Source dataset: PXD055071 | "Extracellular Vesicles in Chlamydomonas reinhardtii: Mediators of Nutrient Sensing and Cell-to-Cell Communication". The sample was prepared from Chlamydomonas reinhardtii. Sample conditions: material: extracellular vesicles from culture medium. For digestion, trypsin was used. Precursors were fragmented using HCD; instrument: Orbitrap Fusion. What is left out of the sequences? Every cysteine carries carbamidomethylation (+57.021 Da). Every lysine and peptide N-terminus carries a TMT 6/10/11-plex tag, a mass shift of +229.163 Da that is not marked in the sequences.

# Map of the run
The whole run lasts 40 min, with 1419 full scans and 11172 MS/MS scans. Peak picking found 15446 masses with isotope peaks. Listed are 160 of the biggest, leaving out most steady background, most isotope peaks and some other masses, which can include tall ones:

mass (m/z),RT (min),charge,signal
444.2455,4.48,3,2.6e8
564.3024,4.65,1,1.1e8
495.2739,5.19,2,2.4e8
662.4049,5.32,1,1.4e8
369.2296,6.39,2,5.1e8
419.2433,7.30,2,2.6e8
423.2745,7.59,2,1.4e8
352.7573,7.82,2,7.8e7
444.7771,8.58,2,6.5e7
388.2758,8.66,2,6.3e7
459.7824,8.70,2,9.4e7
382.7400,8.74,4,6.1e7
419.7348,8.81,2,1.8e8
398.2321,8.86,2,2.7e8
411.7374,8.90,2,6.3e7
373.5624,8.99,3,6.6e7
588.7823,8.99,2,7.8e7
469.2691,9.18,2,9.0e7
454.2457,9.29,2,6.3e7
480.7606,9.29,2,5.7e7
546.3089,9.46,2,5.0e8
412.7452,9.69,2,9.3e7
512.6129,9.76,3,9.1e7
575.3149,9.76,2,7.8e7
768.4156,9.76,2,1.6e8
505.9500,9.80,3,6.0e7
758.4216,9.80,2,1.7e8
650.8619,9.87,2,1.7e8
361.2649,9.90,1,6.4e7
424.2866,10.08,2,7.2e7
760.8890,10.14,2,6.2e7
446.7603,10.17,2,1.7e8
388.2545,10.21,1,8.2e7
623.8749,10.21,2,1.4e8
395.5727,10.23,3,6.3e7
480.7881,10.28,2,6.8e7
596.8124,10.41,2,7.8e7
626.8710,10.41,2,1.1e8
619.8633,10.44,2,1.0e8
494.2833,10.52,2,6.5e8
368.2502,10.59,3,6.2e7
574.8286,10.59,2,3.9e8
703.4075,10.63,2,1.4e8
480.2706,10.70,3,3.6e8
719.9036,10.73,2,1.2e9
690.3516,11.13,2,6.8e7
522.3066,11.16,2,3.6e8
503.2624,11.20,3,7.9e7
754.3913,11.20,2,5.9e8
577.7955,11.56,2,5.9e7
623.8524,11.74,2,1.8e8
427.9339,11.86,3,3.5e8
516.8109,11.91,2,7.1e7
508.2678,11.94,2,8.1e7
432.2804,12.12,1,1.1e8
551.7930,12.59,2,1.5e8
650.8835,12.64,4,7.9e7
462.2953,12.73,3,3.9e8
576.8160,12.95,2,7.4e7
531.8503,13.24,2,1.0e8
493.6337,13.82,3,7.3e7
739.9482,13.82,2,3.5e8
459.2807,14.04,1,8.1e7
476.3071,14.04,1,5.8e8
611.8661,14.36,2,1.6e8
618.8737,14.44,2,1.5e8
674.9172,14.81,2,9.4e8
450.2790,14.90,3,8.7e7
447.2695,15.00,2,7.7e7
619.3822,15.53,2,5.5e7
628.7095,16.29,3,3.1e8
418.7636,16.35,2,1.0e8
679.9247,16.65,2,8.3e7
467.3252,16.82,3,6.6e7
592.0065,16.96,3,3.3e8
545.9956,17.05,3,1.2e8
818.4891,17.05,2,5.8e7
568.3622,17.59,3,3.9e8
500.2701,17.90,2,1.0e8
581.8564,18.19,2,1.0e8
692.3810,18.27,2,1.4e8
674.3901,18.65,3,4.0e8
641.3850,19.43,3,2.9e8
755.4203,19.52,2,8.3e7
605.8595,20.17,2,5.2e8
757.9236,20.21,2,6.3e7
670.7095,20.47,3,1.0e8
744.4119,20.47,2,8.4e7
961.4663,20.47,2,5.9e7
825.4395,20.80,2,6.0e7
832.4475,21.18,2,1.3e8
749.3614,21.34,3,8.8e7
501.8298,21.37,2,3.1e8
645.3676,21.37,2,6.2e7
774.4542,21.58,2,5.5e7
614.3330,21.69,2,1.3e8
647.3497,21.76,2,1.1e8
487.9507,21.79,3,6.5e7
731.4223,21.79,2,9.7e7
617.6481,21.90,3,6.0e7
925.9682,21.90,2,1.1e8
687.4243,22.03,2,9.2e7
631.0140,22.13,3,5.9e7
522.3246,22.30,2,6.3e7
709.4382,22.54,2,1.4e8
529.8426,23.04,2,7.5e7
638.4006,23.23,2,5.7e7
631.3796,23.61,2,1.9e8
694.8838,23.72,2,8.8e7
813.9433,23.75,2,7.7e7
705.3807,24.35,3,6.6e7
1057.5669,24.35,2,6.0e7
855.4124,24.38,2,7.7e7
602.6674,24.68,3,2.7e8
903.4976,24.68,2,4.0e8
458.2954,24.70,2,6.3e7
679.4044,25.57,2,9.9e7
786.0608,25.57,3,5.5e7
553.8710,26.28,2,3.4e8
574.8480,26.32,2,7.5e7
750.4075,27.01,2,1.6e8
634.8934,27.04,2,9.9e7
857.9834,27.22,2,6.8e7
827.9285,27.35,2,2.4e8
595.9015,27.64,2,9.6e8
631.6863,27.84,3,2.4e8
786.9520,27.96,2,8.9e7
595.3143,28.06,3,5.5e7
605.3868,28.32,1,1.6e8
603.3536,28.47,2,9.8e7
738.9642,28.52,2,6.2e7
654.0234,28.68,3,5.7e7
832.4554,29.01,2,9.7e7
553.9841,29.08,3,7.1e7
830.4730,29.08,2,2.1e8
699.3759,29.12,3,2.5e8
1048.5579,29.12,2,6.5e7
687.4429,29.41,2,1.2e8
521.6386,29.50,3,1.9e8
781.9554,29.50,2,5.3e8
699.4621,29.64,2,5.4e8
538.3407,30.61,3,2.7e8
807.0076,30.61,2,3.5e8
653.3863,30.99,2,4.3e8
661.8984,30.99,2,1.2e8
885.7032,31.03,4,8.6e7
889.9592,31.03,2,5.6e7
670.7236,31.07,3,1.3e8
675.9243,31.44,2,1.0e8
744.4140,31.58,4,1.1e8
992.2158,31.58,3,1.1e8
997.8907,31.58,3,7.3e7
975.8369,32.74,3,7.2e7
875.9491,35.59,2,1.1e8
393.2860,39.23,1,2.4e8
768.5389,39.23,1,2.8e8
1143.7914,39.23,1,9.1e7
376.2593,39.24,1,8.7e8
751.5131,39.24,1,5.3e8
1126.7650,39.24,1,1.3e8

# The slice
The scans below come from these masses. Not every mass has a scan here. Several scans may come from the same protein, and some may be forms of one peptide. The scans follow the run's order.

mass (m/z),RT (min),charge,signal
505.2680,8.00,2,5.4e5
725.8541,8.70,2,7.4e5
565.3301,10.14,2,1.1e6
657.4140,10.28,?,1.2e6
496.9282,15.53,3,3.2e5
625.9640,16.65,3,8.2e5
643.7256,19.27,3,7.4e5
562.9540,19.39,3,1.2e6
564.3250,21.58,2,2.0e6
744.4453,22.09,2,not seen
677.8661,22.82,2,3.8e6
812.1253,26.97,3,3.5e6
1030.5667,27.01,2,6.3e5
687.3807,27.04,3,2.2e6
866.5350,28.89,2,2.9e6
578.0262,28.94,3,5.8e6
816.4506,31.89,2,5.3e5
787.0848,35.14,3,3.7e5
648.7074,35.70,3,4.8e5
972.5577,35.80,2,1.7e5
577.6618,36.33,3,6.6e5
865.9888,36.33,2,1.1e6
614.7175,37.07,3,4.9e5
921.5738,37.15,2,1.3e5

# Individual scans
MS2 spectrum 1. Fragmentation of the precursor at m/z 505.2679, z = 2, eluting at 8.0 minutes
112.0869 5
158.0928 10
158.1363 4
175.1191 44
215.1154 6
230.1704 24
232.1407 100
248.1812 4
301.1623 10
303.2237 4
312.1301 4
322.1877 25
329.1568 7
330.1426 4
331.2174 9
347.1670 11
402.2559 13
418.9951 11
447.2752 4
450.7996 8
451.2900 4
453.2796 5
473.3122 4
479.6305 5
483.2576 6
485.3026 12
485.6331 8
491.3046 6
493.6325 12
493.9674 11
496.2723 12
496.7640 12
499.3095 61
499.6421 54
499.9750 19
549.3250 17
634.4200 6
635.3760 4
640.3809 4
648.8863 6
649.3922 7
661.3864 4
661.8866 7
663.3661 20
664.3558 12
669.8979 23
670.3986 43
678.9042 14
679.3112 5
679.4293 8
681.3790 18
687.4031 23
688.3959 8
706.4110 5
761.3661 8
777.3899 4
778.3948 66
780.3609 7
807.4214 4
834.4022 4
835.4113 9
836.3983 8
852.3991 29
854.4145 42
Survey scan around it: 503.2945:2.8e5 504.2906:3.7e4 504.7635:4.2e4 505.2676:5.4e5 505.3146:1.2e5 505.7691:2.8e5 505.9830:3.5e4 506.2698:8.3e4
Assignments: 175.1191: y1 +R, 232.1407: y2 +G, 347.1670: y3 +N[Deamidated], 679.3112: y6 +AFN, 331.2174: b1 +T, 402.2559: b2 +A, 549.3250: b3 +F, 663.3661: b4 +N, 778.3948: b5 +N[Deamidated], 835.4113: b6 +G, 158.0928: y1-NH3, 215.1154: y2-NH3, 329.1568: y3-H2O, 330.1426: y3-NH3, 761.3661: b5-NH3, 303.2237: a1, 635.3760: a4, 807.4214: a6, 112.0869: R-NH3 immonium, 230.1704: tag ion
Ranking:
* TAFNN[Deamidated]GR 99%
From: Kinesin motor domain-containing protein (CHLRE_16g660900v5, A0A2K3CTI1)

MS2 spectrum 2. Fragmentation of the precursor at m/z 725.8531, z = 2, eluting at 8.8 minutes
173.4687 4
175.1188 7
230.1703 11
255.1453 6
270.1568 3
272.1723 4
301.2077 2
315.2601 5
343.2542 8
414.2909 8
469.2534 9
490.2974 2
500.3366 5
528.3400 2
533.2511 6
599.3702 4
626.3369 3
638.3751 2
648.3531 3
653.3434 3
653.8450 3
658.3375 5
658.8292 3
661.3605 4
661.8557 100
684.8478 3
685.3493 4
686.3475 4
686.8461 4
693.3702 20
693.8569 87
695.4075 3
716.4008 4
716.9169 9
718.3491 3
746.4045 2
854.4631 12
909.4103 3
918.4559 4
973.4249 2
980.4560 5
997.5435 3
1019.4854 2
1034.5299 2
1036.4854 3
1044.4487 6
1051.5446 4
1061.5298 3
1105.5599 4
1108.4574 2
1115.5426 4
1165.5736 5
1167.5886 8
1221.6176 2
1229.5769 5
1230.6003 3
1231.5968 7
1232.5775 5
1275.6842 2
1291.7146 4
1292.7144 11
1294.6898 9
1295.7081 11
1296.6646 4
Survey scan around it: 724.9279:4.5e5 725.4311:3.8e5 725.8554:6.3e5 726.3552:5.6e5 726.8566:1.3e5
Assignments: 175.1188: y1 +R, 272.1723: y2 +P, 533.2511: y4 +M[Oxidation]N, 1108.4574: y10, 343.2542: b1 +L, 414.2909: b2 +A, 528.3400: b3 +N, 599.3702: b4 +A, 746.4045: b5 +M[Oxidation], 918.4559: b7 +GD, 255.1453: y2-NH3, 469.2534: y4-CH4SO, 1044.4487: y10-CH4SO, 854.4631: b7-CH4SO, 1115.5426: b9-CH4SO, 315.2601: a1, 500.3366: a3, 693.8569: prec-CH4SO++, 230.1703: tag ion
Ranking:
* LANAM[Oxidation]GDM[Oxidation]NPR 90%
From: Kinesin-like protein (FLA8, A7LGV1)

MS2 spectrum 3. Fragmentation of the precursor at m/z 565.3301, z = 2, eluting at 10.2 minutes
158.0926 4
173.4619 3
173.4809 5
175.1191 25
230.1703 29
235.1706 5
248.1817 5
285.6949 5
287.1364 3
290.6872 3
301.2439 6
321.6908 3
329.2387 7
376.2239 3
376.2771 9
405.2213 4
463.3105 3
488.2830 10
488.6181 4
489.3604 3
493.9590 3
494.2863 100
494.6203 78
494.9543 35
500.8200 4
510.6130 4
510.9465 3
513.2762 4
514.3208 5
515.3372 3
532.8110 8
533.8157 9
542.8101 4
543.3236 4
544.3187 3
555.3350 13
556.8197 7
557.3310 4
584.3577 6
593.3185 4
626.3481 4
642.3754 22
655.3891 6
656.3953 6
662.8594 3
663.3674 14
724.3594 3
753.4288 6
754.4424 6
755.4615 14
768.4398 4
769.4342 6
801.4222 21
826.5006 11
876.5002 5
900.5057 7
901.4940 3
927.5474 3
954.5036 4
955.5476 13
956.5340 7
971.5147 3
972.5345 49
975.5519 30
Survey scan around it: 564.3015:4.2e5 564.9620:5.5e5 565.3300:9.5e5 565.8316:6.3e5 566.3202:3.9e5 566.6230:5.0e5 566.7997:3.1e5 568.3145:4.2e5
Assignments: 175.1191: y1 +R, 488.2830: y4 +LAE, 801.4222: y7 +GQQ, 329.2387: b1 +V, 514.3208: b3 +GQ, 642.3754: b4 +Q, 755.4615: b5 +L, 826.5006: b6 +A, 955.5476: b7 +E, 158.0926: y1-NH3, 287.1364: y2-NH3, 301.2439: a1, 927.5474: a7, 556.8197: prec-NH3++, 230.1703: tag ion
Ranking:
* VGQQLAER 98%
From: Uncharacterized protein (CHLRE_16g663650v5, A8JFB7)

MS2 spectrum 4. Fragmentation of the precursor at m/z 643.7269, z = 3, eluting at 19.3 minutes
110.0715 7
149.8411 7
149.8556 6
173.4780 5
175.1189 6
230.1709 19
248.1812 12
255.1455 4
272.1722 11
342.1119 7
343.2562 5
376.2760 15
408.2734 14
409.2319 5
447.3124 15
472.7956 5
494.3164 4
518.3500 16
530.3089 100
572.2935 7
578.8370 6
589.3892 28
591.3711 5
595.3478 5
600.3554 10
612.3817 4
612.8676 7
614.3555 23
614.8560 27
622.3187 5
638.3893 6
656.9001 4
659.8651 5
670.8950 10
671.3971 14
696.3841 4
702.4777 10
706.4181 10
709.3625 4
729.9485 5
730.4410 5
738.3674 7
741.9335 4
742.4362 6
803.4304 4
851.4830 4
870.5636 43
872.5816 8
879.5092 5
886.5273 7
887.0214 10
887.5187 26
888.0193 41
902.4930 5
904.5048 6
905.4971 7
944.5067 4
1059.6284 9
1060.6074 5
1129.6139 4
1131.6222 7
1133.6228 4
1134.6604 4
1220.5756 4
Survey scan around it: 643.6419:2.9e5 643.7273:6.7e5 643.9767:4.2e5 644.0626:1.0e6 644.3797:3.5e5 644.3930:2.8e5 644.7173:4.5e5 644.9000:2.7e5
Assignments: 376.2760: y1 +K, 447.3124: y2 +A, 518.3500: y3 +A, 589.3892: y4 +A, 702.4777: y5 +I, 870.5636: y7 +PA, 343.2562: b1 +I, 408.2734: b3++ +KD, 472.7956: b4++ +E, 530.3089: b5++ +D, 578.8370: b6++ +P, 614.3555: b7++ +A, 670.8950: b8++ +I, 706.4181: b9++ +A, 741.9335: b10++ +A, 230.1709: tag ion, 614.8560: b7++ isotope, 671.3971: b8++ isotope, 742.4362: b10++ isotope
Ranking:
* IKDEDPAIAAAK 99%
From: Kinesin motor domain-containing protein (CHLRE_16g660900v5, A0A2K3CTI1)

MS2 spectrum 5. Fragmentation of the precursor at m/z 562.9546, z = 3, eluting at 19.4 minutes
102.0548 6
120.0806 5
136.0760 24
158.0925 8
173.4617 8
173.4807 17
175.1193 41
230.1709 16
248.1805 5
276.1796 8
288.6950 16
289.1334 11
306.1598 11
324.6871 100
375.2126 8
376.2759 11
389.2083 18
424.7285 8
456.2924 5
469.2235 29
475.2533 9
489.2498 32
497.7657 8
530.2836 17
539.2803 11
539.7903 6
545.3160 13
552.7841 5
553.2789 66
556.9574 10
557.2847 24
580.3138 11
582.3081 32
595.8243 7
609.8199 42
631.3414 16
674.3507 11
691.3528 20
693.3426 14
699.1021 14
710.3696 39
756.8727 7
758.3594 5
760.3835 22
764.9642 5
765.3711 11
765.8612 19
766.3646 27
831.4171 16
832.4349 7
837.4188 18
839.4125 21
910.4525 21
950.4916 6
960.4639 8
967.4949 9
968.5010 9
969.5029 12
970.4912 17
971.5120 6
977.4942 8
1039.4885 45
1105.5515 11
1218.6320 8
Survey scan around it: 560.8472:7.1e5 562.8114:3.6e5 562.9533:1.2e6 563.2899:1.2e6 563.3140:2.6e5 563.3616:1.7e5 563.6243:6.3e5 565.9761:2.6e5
Assignments: 175.1193: y1 +R, 306.1598: y2 +M, 469.2235: y3 +Y, 582.3081: y4 +L, 710.3696: y5 +Q, 839.4125: y6 +E, 910.4525: y7 +A, 1039.4885: y8 +E, 324.6871: b3++ +RFD, 389.2083: b4++ +E, 424.7285: b5++ +A, 977.4942: b6 +E, 489.2498: b6++, 1105.5515: b7 +Q, 553.2789: b7++, 1218.6320: b8 +L, 609.8199: b8++, 691.3528: b9++ +Y, 756.8727: b10++ +M, 158.0925: y1-NH3, 289.1334: y2-NH3, 693.3426: y5-NH3, 631.3414: b3-NH3, 760.3835: b4-NH3, 831.4171: b5-NH3, 960.4639: b6-NH3, 556.9574: prec-H2O+++, 557.2847: prec-NH3+++, 102.0548: E immonium, 120.0806: F immonium, 136.0760: Y immonium, 230.1709: tag ion
Ranking:
* RFDEAEQLYMR 99%
From: Intraflagellar transport protein 121 (CHLRE_11g475000v5, A8JFR3)

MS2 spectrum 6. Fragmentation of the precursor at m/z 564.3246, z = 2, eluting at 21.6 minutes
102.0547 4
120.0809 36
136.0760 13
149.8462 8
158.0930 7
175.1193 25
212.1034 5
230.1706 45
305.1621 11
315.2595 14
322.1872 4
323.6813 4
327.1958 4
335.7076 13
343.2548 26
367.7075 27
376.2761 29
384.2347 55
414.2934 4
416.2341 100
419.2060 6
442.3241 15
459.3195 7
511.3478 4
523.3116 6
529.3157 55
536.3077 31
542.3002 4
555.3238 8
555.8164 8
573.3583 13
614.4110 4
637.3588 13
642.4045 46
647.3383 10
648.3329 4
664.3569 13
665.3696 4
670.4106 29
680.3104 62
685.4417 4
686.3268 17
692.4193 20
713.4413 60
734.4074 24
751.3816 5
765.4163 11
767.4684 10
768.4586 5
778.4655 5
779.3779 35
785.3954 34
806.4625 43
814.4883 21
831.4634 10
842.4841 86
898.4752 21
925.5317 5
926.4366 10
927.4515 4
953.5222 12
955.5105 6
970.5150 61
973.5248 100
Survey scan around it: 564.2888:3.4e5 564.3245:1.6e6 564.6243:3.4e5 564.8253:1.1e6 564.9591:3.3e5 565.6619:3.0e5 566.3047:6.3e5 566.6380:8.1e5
Assignments: 175.1193: y1 +R, 322.1872: y2 +F, 686.3268: y5 +SYN, 785.3954: y6 +V, 343.2548: b1 +L, 442.3241: b2 +V, 692.4193: b4 +SY, 806.4625: b5 +N, 953.5222: b6 +F, 158.0930: y1-NH3, 305.1621: y2-NH3, 419.2060: y3-NH3, 511.3478: b3-H2O, 315.2595: a1, 778.4655: a5, 925.5317: a6, 555.3238: prec-H2O++, 555.8164: prec-NH3++, 120.0809: F immonium, 136.0760: Y immonium, 230.1706: tag ion
Ranking:
* LVSYNFR 98%
From: VWFA domain-containing protein (CHLRE_09g401900v5, A0A2K3DCR6)

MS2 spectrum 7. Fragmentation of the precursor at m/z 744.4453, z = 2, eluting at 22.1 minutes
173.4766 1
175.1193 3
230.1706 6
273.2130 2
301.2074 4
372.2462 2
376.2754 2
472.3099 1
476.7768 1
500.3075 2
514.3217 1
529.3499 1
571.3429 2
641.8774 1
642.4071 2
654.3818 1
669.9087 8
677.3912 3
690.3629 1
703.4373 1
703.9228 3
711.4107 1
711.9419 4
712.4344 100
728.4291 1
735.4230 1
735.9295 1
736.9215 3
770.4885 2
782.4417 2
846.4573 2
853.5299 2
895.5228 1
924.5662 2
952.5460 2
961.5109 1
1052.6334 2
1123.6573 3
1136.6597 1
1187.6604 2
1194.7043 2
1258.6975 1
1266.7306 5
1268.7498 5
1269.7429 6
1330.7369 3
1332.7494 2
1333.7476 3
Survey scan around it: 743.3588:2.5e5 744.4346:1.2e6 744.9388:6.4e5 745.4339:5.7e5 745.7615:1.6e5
Assignments: 376.2754: y1 +K, 961.5109: y7, 1187.6604: y9 +LL, 301.2074: b1 +A, 642.4071: b4 +LLD, 895.5228: b7-H2O, 273.2130: a1, 735.9295: prec-NH3++, 230.1706: tag ion
Ranking:
* ALLDEAAAQK 65%
* AAASCRIRVVR 10%
Another sequence also explains some of the peaks.
From: Peptidase M24 domain-containing protein (CHLRE_13g604650v5, A8JAW4), if the peptide is right

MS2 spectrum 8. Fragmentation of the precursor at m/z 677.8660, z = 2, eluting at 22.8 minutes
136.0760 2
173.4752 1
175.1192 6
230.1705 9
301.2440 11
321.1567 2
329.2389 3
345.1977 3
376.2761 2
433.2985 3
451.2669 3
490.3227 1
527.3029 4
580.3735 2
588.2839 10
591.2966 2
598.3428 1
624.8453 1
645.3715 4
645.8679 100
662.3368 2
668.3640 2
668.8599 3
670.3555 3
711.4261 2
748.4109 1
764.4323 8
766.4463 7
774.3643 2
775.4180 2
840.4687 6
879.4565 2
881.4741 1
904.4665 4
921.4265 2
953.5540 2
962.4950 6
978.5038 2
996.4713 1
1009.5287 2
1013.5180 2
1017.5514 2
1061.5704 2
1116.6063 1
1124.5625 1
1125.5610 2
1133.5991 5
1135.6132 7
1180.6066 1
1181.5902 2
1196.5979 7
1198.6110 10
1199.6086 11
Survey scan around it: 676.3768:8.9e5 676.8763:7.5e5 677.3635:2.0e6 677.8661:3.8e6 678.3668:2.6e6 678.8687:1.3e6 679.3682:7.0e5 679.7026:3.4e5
Assignments: 175.1192: y1 +R, 451.2669: y3 +LY, 764.4323: y6 +AIE, 879.4565: y7 +D, 329.2389: b1 +V, 591.2966: b3 +M[Oxidation]D, 662.3368: b4 +A, 775.4180: b5 +I, 904.4665: b6 +E, 1017.5514: b7 +L, 1180.6066: b8 +Y, 321.1567: y2-NH3, 962.4950: y8-CH4SO, 527.3029: b3-CH4SO, 598.3428: b4-CH4SO, 711.4261: b5-CH4SO, 840.4687: b6-CH4SO, 953.5540: b7-CH4SO, 301.2440: a1, 645.8679: prec-CH4SO++, 668.8599: prec-H2O++, 136.0760: Y immonium, 230.1705: tag ion
Ranking:
* VM[Oxidation]DAIELYR 99%
From: Intraflagellar transport protein 121 (CHLRE_11g475000v5, A8JFR3)
Looks chimeric with: DQDWFGK, charge 2, m/z 677.36; its peaks: 376.2761: y1, 433.2985: y2, 588.2839: b3, 766.4463: y4, 774.3643: b4, 881.4741: y5, 921.4265: b5, 1009.5287: y6

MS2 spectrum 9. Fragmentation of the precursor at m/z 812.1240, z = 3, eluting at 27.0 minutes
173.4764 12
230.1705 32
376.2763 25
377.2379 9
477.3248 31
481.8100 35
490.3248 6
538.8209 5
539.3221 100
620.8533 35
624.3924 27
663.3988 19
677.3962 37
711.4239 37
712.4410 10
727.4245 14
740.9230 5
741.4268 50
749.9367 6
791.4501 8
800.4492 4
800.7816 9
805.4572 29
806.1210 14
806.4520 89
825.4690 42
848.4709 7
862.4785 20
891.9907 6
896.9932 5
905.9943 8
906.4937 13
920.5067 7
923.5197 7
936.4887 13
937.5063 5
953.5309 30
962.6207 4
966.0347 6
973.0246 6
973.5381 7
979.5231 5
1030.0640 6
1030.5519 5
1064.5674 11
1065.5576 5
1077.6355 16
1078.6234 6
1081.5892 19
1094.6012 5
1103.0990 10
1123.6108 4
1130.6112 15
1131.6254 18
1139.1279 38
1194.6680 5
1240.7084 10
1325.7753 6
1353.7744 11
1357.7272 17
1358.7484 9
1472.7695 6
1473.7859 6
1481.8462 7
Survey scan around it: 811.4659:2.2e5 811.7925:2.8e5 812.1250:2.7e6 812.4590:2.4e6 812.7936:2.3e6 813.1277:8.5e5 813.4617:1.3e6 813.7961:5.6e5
Assignments: 376.2763: y1 +K, 477.3248: y2 +T, 624.3924: y3 +F, 711.4239: y4 +S, 825.4690: y5 +N, 953.5309: y6 +Q, 1081.5892: y7 +Q, 1194.6680: y8 +L, 1357.7272: y9 +Y, 1472.7695: y10 +D, 973.0246: y12++ +KD, 377.2379: b1 +F, 490.3248: b2 +I, 962.6207: b4 +KD, 481.8100: b4++, 1077.6355: b5 +D, 539.3221: b5++, 1240.7084: b6 +Y, 620.8533: b6++, 1353.7744: b7 +L, 677.3962: b7++, 1481.8462: b8 +Q, 741.4268: b8++, 805.4572: b9++ +Q, 862.4785: b10++ +N, 905.9943: b11++ +S, 979.5231: b12++ +F, 1030.0640: b13++ +T, 936.4887: y6-NH3, 1064.5674: y7-NH3, 896.9932: b11-H2O++, 806.1210: prec-H2O+++, 806.4520: prec-NH3+++, 230.1705: tag ion, 906.4937: b11++ isotope
Ranking:
* FIKDDYLQQNSFTK 99%
From: H(+)-transporting two-sector ATPase (CHLRE_10g461050v5, A8I164)

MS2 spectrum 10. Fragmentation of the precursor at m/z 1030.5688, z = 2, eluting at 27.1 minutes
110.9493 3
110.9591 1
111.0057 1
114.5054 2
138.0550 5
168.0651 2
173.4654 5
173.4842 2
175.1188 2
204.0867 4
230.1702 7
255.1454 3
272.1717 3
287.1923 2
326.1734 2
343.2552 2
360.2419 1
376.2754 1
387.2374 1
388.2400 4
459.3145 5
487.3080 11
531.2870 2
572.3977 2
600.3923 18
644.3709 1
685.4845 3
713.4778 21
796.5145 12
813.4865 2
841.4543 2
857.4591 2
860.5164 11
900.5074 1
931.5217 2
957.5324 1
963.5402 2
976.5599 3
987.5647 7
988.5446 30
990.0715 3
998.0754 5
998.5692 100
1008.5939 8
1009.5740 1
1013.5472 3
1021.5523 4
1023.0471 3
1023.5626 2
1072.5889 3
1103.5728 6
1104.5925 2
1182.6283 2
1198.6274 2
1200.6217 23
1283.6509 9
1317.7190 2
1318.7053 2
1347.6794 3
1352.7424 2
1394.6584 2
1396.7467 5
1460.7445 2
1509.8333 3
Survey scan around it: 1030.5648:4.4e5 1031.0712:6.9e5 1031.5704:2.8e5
Assignments: 175.1188: y1 +R, 272.1717: y2 +P, 531.2870: y5 +TSA, 644.3709: y6 +I, 931.5217: y9 +SSI, 988.5446: y10 +G, 1103.5728: y11 +N[Deamidated], 1200.6217: y12 +P, 1460.7445: y14 +LM[Oxidation], 287.1923: b1 +G, 388.2400: b2 +T, 487.3080: b3 +V, 600.3923: b4 +L, 713.4778: b5 +L, 860.5164: b6 +M[Oxidation], 1072.5889: b8 +PN[Deamidated], 255.1454: y2-NH3, 1396.7467: y14-CH4SO, 1509.8333: y15-CH4SO, 796.5145: b6-CH4SO, 1008.5939: b8-CH4SO, 1198.6274: b10-H2O, 360.2419: a2, 459.3145: a3, 572.3977: a4, 685.4845: a5, 998.5692: prec-CH4SO++, 1021.5523: prec-H2O++, 230.1702: tag ion
Ranking:
* GTVLLM[Oxidation]PN[Deamidated]GSSIITSAPR 99%
From: Peptidase M24 domain-containing protein (CHLRE_13g604650v5, A8JAW4)

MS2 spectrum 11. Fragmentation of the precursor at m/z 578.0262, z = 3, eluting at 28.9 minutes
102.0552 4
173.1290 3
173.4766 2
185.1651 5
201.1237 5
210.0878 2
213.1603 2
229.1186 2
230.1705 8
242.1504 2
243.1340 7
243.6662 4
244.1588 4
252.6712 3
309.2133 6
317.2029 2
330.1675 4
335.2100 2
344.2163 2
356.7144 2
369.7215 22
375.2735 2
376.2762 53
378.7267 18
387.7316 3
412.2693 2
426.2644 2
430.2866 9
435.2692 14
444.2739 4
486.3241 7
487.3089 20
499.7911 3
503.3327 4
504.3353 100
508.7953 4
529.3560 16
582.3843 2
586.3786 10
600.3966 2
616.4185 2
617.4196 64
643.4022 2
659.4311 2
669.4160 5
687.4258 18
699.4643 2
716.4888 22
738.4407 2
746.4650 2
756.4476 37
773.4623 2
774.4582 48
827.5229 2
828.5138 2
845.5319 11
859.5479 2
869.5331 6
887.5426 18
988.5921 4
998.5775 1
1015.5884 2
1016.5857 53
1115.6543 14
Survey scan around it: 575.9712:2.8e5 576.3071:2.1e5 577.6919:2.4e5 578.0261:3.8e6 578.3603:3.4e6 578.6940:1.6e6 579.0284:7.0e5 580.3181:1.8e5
Assignments: 376.2762: y1 +K, 504.3353: y2 +Q, 252.6712: y2++, 617.4196: y3 +I, 309.2133: y3++, 716.4888: y4 +V, 845.5319: y5 +E, 317.2029: b1 +S, 430.2866: b2 +I, 529.3560: b3 +V, 586.3786: b4 +G, 687.4258: b5 +T, 774.4582: b6 +S, 887.5426: b7 +L, 1016.5857: b8 +E, 1115.6543: b9 +V, 486.3241: y2-H2O, 487.3089: y2-NH3, 244.1588: y2-NH3++, 600.3966: y3-NH3, 699.4643: y4-NH3, 827.5229: y5-H2O, 669.4160: b5-H2O, 756.4476: b6-H2O, 869.5331: b7-H2O, 998.5775: b8-H2O, 659.4311: a5, 746.4650: a6, 859.5479: a7, 988.5921: a8, 173.1290: SL-CO internal, 185.1651: IV-CO internal, 201.1237: SL internal, 213.1603: IV internal, 229.1186: EV internal, 242.1504: IQ internal, 243.1340: LE internal, 330.1675: SLE internal, 102.0552: E immonium, 230.1705: tag ion
Ranking:
* SIVGTSLEVIQK 99%
From: Large ribosomal subunit protein eL24-related N-terminal domain-containing protein (CHLRE_09g391097v5, A0A2K3DE61)

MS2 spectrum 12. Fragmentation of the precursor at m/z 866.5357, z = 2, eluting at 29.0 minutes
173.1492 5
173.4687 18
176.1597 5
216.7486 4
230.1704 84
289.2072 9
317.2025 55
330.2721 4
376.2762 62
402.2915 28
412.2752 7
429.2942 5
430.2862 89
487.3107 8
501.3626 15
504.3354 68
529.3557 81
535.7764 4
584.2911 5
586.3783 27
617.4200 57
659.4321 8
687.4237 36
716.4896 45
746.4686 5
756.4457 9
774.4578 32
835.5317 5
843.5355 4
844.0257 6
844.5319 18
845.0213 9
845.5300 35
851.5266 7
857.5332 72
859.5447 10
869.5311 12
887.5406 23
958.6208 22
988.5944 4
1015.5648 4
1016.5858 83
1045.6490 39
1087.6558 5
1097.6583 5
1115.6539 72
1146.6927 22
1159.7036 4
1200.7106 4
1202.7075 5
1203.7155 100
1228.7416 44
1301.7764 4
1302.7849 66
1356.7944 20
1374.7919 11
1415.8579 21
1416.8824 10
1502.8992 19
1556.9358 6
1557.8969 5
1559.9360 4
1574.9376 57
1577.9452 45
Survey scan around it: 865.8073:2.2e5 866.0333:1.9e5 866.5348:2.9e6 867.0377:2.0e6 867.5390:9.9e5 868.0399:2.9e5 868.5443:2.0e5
Same neutral mass as scan 11, in a different charge state and at about the same time. Recurring here: that scan's b7, b8, b9, y1, y2, y3, y4 and y5.
Assignments: 376.2762: y1 +K, 504.3354: y2 +Q, 617.4200: y3 +I, 716.4896: y4 +V, 845.5300: y5 +E, 958.6208: y6 +L, 1045.6490: y7 +S, 1146.6927: y8 +T, 1203.7155: y9 +G, 1302.7849: y10 +V, 1415.8579: y11 +I, 317.2025: b1 +S, 430.2862: b2 +I, 529.3557: b3 +V, 586.3783: b4 +G, 687.4237: b5 +T, 774.4578: b6 +S, 887.5406: b7 +L, 1016.5858: b8 +E, 1115.6539: b9 +V, 1228.7416: b10 +I, 1356.7944: b11 +Q, 487.3107: y2-NH3, 412.2752: b2-H2O, 756.4457: b6-H2O, 869.5311: b7-H2O, 289.2072: a1, 402.2915: a2, 501.3626: a3, 659.4321: a5, 859.5447: a7, 988.5944: a8, 1087.6558: a9, 857.5332: prec-H2O++, 230.1704: tag ion
Ranking:
* SIVGTSLEVIQK 99%
From: Large ribosomal subunit protein eL24-related N-terminal domain-containing protein (CHLRE_09g391097v5, A0A2K3DE61)

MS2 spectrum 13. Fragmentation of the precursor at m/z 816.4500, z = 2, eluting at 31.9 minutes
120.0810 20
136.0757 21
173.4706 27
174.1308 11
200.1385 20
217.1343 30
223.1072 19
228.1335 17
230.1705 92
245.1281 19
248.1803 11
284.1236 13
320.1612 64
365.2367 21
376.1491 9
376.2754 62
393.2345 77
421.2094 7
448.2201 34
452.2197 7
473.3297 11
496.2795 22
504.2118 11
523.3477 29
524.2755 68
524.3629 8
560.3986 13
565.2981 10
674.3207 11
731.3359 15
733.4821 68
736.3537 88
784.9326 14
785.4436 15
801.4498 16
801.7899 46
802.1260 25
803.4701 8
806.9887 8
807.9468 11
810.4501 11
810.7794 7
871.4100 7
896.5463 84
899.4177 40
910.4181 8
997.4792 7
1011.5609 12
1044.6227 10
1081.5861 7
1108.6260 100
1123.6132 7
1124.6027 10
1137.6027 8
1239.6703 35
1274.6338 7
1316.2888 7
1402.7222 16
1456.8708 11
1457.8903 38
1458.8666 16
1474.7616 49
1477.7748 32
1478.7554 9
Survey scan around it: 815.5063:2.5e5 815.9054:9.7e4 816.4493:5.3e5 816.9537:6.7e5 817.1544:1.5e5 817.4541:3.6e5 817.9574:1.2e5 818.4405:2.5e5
Assignments: 376.2754: y1 +K, 523.3477: y2 +F, 733.4821: y4 +PL, 896.5463: y5 +Y, 1108.6260: y7 +PD, 1239.6703: y8 +M, 393.2345: b1 +Y, 524.2755: b2 +M, 736.3537: b4 +PD, 899.4177: b5 +Y, 365.2367: a1, 496.2795: a2, 376.1491: PDY internal, 120.0810: F immonium, 136.0757: Y immonium, 230.1705: tag ion
Ranking:
* YMPDYPLFK 99%
From: Citrate synthase (CHLRE_12g514750v5, A8JHC9)

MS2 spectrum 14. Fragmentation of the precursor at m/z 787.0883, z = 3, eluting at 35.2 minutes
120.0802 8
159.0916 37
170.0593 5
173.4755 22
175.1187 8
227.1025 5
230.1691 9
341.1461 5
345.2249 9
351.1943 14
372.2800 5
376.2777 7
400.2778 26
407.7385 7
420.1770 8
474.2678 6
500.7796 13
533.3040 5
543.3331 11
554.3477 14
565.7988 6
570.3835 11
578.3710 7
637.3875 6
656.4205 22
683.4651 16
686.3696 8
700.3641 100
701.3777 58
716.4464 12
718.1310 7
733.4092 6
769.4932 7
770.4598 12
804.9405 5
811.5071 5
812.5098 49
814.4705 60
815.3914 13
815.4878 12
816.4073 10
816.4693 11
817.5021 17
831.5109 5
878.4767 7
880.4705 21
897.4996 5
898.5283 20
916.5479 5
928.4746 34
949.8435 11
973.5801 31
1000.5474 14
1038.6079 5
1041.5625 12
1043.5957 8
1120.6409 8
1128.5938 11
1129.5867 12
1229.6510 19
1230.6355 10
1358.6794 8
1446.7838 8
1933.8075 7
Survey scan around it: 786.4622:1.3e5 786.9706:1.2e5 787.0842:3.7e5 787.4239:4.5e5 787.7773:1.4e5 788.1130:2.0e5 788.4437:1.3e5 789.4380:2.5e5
Assignments: 175.1187: y1 +R, 345.2249: y3 +GI, 474.2678: y4 +E, 700.3641: y6 +PE, 815.3914: y7 +D, 928.4746: y8 +L, 1041.5625: y9 +L, 1128.5938: y10 +S, 1229.6510: y11 +T, 1358.6794: y12 +E, 400.2778: b2 +GI, 554.3477: b4 +PG, 701.3777: b5 +M[Oxidation], 814.4705: b6 +L, 1000.5474: b7 +W, 1129.5867: b8 +E, 1230.6355: b9 +T, 637.3875: b5-CH4SO, 372.2800: a2, 227.1025: PE internal, 159.0916: W immonium, 230.1691: tag ion
Ranking:
* GIPGM[Oxidation]LWETSLLDPEEGIR as its M+1 isotope 85%
From: Citrate synthase (CHLRE_12g514750v5, A8JHC9)

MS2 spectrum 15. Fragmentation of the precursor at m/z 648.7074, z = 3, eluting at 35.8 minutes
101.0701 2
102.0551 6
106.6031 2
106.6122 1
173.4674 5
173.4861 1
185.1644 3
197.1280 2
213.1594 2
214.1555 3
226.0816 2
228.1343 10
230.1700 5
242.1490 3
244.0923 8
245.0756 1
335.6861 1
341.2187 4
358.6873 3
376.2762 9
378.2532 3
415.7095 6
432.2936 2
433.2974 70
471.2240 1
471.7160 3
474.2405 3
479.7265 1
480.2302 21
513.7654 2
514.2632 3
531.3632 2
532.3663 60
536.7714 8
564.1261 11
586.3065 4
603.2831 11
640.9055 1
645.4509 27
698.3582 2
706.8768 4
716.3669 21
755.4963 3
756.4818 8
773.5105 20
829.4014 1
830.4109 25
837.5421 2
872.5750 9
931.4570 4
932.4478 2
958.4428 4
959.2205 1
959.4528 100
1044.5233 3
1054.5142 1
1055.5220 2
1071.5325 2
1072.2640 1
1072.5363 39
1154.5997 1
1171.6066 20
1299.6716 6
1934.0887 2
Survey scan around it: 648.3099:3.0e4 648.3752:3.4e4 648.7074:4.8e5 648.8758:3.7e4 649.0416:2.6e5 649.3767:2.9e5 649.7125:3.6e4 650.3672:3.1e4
Assignments: 376.2762: y1 +K, 433.2974: y2 +G, 532.3663: y3 +V, 645.4509: y4 +L, 773.5105: y5 +Q, 872.5750: y6 +V, 474.2405: b2 +ED, 603.2831: b3 +E, 716.3669: b4 +L, 830.4109: b5 +N, 959.4528: b6 +E, 1072.5363: b7 +I, 1171.6066: b8 +V, 1299.6716: b9 +Q, 756.4818: y5-NH3, 698.3582: b4-H2O, 931.4570: a6, 185.1644: IV-CO internal, 213.1594: IV internal, 214.1555: QL-CO internal, 226.0816: NE-H2O internal, 228.1343: LN internal, 242.1490: QL internal, 244.0923: NE internal, 245.0756: DE internal, 341.2187: IVQ internal, 101.0701: Q immonium, 102.0551: E immonium, 230.1700: tag ion
Ranking:
* EDELNEIVQLVGK 99%
From: H(+)-transporting two-sector ATPase (CHLRE_10g461050v5, A8I164)

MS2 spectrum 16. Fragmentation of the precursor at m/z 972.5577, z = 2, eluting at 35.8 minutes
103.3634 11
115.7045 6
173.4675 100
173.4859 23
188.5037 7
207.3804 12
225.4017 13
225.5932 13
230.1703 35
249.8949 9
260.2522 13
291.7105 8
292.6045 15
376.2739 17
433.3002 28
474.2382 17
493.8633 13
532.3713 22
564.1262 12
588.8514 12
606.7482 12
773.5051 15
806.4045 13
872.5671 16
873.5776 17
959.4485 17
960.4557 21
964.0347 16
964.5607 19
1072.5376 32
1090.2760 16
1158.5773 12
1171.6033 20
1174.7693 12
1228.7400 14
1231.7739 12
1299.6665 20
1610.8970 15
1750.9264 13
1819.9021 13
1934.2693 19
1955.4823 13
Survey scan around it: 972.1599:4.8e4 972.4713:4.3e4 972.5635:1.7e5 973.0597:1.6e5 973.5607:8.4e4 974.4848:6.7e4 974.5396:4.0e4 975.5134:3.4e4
The same neutral mass as scan 15, at another charge and at about the same time. Recurring here: that scan's b7, b8, b9, y1, y2, y3, y5 and y6.
Assignments: 376.2739: y1 +K, 433.3002: y2 +G, 532.3713: y3 +V, 773.5051: y5 +QL, 872.5671: y6 +V, 1228.7400: y9 +NEI, 474.2382: b2 +ED, 959.4485: b6, 1072.5376: b7 +I, 1171.6033: b8 +V, 1299.6665: b9 +Q, 964.0347: prec-NH3++, 230.1703: tag ion, 873.5776: y6 isotope, 960.4557: b6 isotope
Ranking:
* EDELNEIVQLVGK 99%
From: H(+)-transporting two-sector ATPase (CHLRE_10g461050v5, A8I164)

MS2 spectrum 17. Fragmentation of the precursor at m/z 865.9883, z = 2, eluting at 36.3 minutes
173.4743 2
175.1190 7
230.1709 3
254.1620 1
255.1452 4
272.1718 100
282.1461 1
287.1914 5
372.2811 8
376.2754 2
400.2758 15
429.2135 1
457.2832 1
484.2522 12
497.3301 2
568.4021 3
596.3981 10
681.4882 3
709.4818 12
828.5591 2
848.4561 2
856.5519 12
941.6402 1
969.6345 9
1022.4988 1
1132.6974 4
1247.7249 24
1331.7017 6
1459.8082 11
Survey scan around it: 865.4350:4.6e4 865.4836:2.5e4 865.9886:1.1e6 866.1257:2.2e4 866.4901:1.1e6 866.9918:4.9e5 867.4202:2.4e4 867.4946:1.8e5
Assignments: 175.1190: y1 +R, 272.1718: y2 +P, 484.2522: y4 +PD, 1022.4988: y8, 1331.7017: y11 +PVL, 287.1914: b1 +G, 400.2758: b2 +L, 497.3301: b3 +P, 596.3981: b4 +V, 709.4818: b5 +L, 856.5519: b6 +F, 969.6345: b7 +L, 1132.6974: b8 +Y, 1247.7249: b9 +D, 1459.8082: b11 +PD, 254.1620: y2-H2O, 255.1452: y2-NH3, 429.2135: y7-H2O++, 372.2811: a2, 568.4021: a4, 681.4882: a5, 828.5591: a6, 941.6402: a7, 457.2832: PVLF internal, 230.1709: tag ion
Ranking:
* GLPVLFLYDPDPR 99%
From: TIR domain-containing protein (CHLRE_01g054550v5, A0A2K3E8A0)

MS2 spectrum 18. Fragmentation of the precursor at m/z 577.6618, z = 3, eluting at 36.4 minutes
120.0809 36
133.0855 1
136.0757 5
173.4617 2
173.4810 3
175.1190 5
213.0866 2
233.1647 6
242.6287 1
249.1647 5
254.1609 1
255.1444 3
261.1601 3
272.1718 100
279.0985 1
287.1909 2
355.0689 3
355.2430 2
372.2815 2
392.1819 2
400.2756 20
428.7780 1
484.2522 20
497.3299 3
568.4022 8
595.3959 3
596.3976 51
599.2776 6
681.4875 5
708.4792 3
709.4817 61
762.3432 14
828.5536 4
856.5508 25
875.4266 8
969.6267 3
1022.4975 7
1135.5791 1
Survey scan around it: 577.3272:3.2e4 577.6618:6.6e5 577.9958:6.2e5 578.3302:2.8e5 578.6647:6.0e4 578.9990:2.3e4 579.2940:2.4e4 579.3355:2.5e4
The same neutral mass as scan 17, in a different charge state and at about the same time. Recurring here: scan 17's b4, b5, b6, b7, y1, y2, y4 and y8.
Assignments: 175.1190: y1 +R, 272.1718: y2 +P, 484.2522: y4 +PD, 242.6287: y4++, 599.2776: y5 +D, 762.3432: y6 +Y, 875.4266: y7 +L, 1022.4975: y8 +F, 1135.5791: y9 +L, 287.1909: b1 +G, 400.2756: b2 +L, 497.3299: b3 +P, 596.3976: b4 +V, 709.4817: b5 +L, 856.5508: b6 +F, 969.6267: b7 +L, 254.1609: y2-H2O, 255.1444: y2-NH3, 372.2815: a2, 568.4022: a4, 681.4875: a5, 828.5536: a6, 213.0866: DP internal, 233.1647: LF-CO internal, 261.1601: LF internal, 279.0985: YD internal, 392.1819: LYD internal, 120.0809: F immonium, 136.0757: Y immonium
Ranking:
* GLPVLFLYDPDPR 99%
From: TIR domain-containing protein (CHLRE_01g054550v5, A0A2K3E8A0)

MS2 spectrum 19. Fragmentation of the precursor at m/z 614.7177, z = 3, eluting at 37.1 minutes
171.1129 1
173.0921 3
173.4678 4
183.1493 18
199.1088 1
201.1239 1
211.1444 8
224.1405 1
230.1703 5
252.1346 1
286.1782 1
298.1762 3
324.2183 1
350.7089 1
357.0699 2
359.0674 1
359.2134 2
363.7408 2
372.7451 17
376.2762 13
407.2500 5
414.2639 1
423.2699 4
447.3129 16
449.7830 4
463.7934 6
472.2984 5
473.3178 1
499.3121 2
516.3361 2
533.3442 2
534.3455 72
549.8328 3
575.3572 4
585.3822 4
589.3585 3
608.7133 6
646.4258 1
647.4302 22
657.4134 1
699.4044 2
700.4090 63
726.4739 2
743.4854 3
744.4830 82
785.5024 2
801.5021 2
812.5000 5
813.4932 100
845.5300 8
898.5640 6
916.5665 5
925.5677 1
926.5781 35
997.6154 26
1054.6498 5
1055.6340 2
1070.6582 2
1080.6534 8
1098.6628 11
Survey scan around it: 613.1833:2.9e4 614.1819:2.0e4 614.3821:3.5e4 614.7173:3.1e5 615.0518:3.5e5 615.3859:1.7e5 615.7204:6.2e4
Assignments: 376.2762: y1 +K, 447.3129: y2 +A, 534.3455: y3 +S, 647.4302: y4 +I, 324.2183: y4++, 744.4830: y5 +P, 372.7451: y5++, 845.5300: y6 +T, 423.2699: y6++, 916.5665: y7 +A, 359.2134: b1 +E, 472.2984: b2 +I, 585.3822: b3 +L, 700.4090: b4 +D, 813.4932: b5 +L, 926.5781: b6 +L, 997.6154: b7 +A, 1098.6628: b8 +T, 516.3361: y3-H2O, 726.4739: y5-H2O, 363.7408: y5-H2O++, 414.2639: y6-H2O++, 898.5640: y7-H2O, 449.7830: y7-H2O++, 1080.6534: b8-H2O, 785.5024: a5, 608.7133: prec-H2O+++, 171.1129: TP-CO internal, 173.0921: AT internal, 183.1493: PI-CO internal, 199.1088: TP internal, 201.1239: IS internal, 211.1444: PI internal, 286.1782: LAT internal, 298.1762: PIS internal, 230.1703: tag ion
Ranking:
* EILDLLATPISAK 99%
From: Peptidase M24 domain-containing protein (CHLRE_13g604650v5, A8JAW4)

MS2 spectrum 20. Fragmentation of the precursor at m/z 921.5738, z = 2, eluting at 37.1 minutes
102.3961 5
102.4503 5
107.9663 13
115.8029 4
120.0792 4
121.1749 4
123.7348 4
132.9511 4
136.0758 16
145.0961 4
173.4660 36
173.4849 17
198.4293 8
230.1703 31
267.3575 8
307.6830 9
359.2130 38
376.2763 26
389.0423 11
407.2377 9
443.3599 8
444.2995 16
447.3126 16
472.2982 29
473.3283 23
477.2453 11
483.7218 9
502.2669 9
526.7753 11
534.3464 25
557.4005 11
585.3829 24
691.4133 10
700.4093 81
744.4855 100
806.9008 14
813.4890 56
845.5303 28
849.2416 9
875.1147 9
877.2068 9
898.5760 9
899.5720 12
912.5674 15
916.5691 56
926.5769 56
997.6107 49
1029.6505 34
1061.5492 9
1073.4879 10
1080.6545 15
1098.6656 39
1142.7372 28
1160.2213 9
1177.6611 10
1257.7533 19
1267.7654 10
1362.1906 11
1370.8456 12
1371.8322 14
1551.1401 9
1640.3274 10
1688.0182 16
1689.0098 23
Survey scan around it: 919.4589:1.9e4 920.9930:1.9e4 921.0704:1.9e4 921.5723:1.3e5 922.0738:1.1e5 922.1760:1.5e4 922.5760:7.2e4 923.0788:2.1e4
The same neutral mass as scan 19, in a different charge state and at about the same time. Shared peaks include scan 19's b7, b8, y1, y2, y3, y5, y6 and y7.
Assignments: 376.2763: y1 +K, 447.3126: y2 +A, 534.3464: y3 +S, 744.4855: y5 +PI, 845.5303: y6 +T, 916.5691: y7 +A, 1029.6505: y8 +L, 1142.7372: y9 +L, 1257.7533: y10 +D, 1370.8456: y11 +L, 359.2130: b1 +E, 472.2982: b2 +I, 585.3829: b3 +L, 700.4093: b4 +D, 813.4890: b5 +L, 926.5769: b6 +L, 997.6107: b7 +A, 1098.6656: b8 +T, 1080.6545: b8-H2O, 444.2995: a2, 898.5760: a6, 912.5674: prec-H2O++, 230.1703: tag ion
Ranking:
* EILDLLATPISAK 99%
From: Peptidase M24 domain-containing protein (CHLRE_13g604650v5, A8JAW4)

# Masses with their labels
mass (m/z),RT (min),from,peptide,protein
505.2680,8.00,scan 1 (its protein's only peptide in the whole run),TAFNN[Deamidated]GR,Kinesin motor domain-containing protein (A0A2K3CTI1) (rests on one peptide)
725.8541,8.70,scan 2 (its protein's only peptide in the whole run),LANAM[Oxidation]GDM[Oxidation]NPR,FLA8 (rests on one peptide)
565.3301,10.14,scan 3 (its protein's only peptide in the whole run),VGQQLAER,Uncharacterized protein (A8JFB7) (rests on one peptide)
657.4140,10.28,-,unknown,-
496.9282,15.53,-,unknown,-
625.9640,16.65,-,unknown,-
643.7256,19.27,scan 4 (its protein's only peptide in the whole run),IKDEDPAIAAAK,Kinesin motor domain-containing protein (A0A2K3CTI1) (rests on one peptide)
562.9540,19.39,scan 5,RFDEAEQLYMR,Intraflagellar transport protein 121 (A8JFR3)
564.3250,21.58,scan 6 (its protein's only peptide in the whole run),LVSYNFR,VWFA domain-containing protein (A0A2K3DCR6) (rests on one peptide)
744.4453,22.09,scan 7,ALLDEAAAQK (uncertain),"Peptidase M24 domain-containing protein (A8JAW4), if the peptide is right"
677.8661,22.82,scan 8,VM[Oxidation]DAIELYR,Intraflagellar transport protein 121 (A8JFR3)
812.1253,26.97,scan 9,FIKDDYLQQNSFTK,H(+)-transporting two-sector ATPase (A8I164)
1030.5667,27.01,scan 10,GTVLLM[Oxidation]PN[Deamidated]GSSIITSAPR,Peptidase M24 domain-containing protein (A8JAW4)
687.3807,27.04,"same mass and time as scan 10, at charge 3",GTVLLM[Oxidation]PN[Deamidated]GSSIITSAPR,Peptidase M24 domain-containing protein (A8JAW4)
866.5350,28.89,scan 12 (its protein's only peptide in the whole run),SIVGTSLEVIQK,Large ribosomal subunit protein eL24-related N-terminal domain-containing protein (A0A2K3DE61) (rests on one peptide)
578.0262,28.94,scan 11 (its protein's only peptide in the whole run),SIVGTSLEVIQK,Large ribosomal subunit protein eL24-related N-terminal domain-containing protein (A0A2K3DE61) (rests on one peptide)
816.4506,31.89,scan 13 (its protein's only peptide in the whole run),YMPDYPLFK,Citrate synthase (A8JHC9) (rests on one peptide)
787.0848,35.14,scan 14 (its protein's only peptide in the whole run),GIPGM[Oxidation]LWETSLLDPEEGIR as its M+1 isotope,Citrate synthase (A8JHC9) (rests on one peptide)
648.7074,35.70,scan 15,EDELNEIVQLVGK,H(+)-transporting two-sector ATPase (A8I164)
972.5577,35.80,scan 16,EDELNEIVQLVGK,H(+)-transporting two-sector ATPase (A8I164)
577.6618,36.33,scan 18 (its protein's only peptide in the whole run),GLPVLFLYDPDPR,TIR domain-containing protein (A0A2K3E8A0) (rests on one peptide)
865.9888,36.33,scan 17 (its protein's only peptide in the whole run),GLPVLFLYDPDPR,TIR domain-containing protein (A0A2K3E8A0) (rests on one peptide)
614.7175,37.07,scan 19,EILDLLATPISAK,Peptidase M24 domain-containing protein (A8JAW4)
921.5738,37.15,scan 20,EILDLLATPISAK,Peptidase M24 domain-containing protein (A8JAW4)

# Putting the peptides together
- Scans 1 and 4: 2 peptides of Kinesin motor domain-containing protein (CHLRE_16g660900v5, A0A2K3CTI1). These scans cover residues 221-227 and 962-973 of its 1122 residues.
- Scans 5 and 8: 2 peptides of Intraflagellar transport protein 121 (CHLRE_11g475000v5, A8JFR3). These scans cover residues 744-754 and 919-927 of its 1224 residues.
- Scans 9, 15 and 16: 2 peptides of H(+)-transporting two-sector ATPase (CHLRE_10g461050v5, A8I164). These scans cover residues 480-492 and 508-521 of its 616 residues.
- Scans 10, 19 and 20: 2 peptides of Peptidase M24 domain-containing protein (CHLRE_13g604650v5, A8JAW4). These scans cover residues 327-344 and 357-369 of its 387 residues. Scan 7 may belong here too.
- Scans 13 and 14: 2 peptides of Citrate synthase (CHLRE_12g514750v5, A8JHC9). These scans cover residues 78-96 and 370-378 of its 469 residues.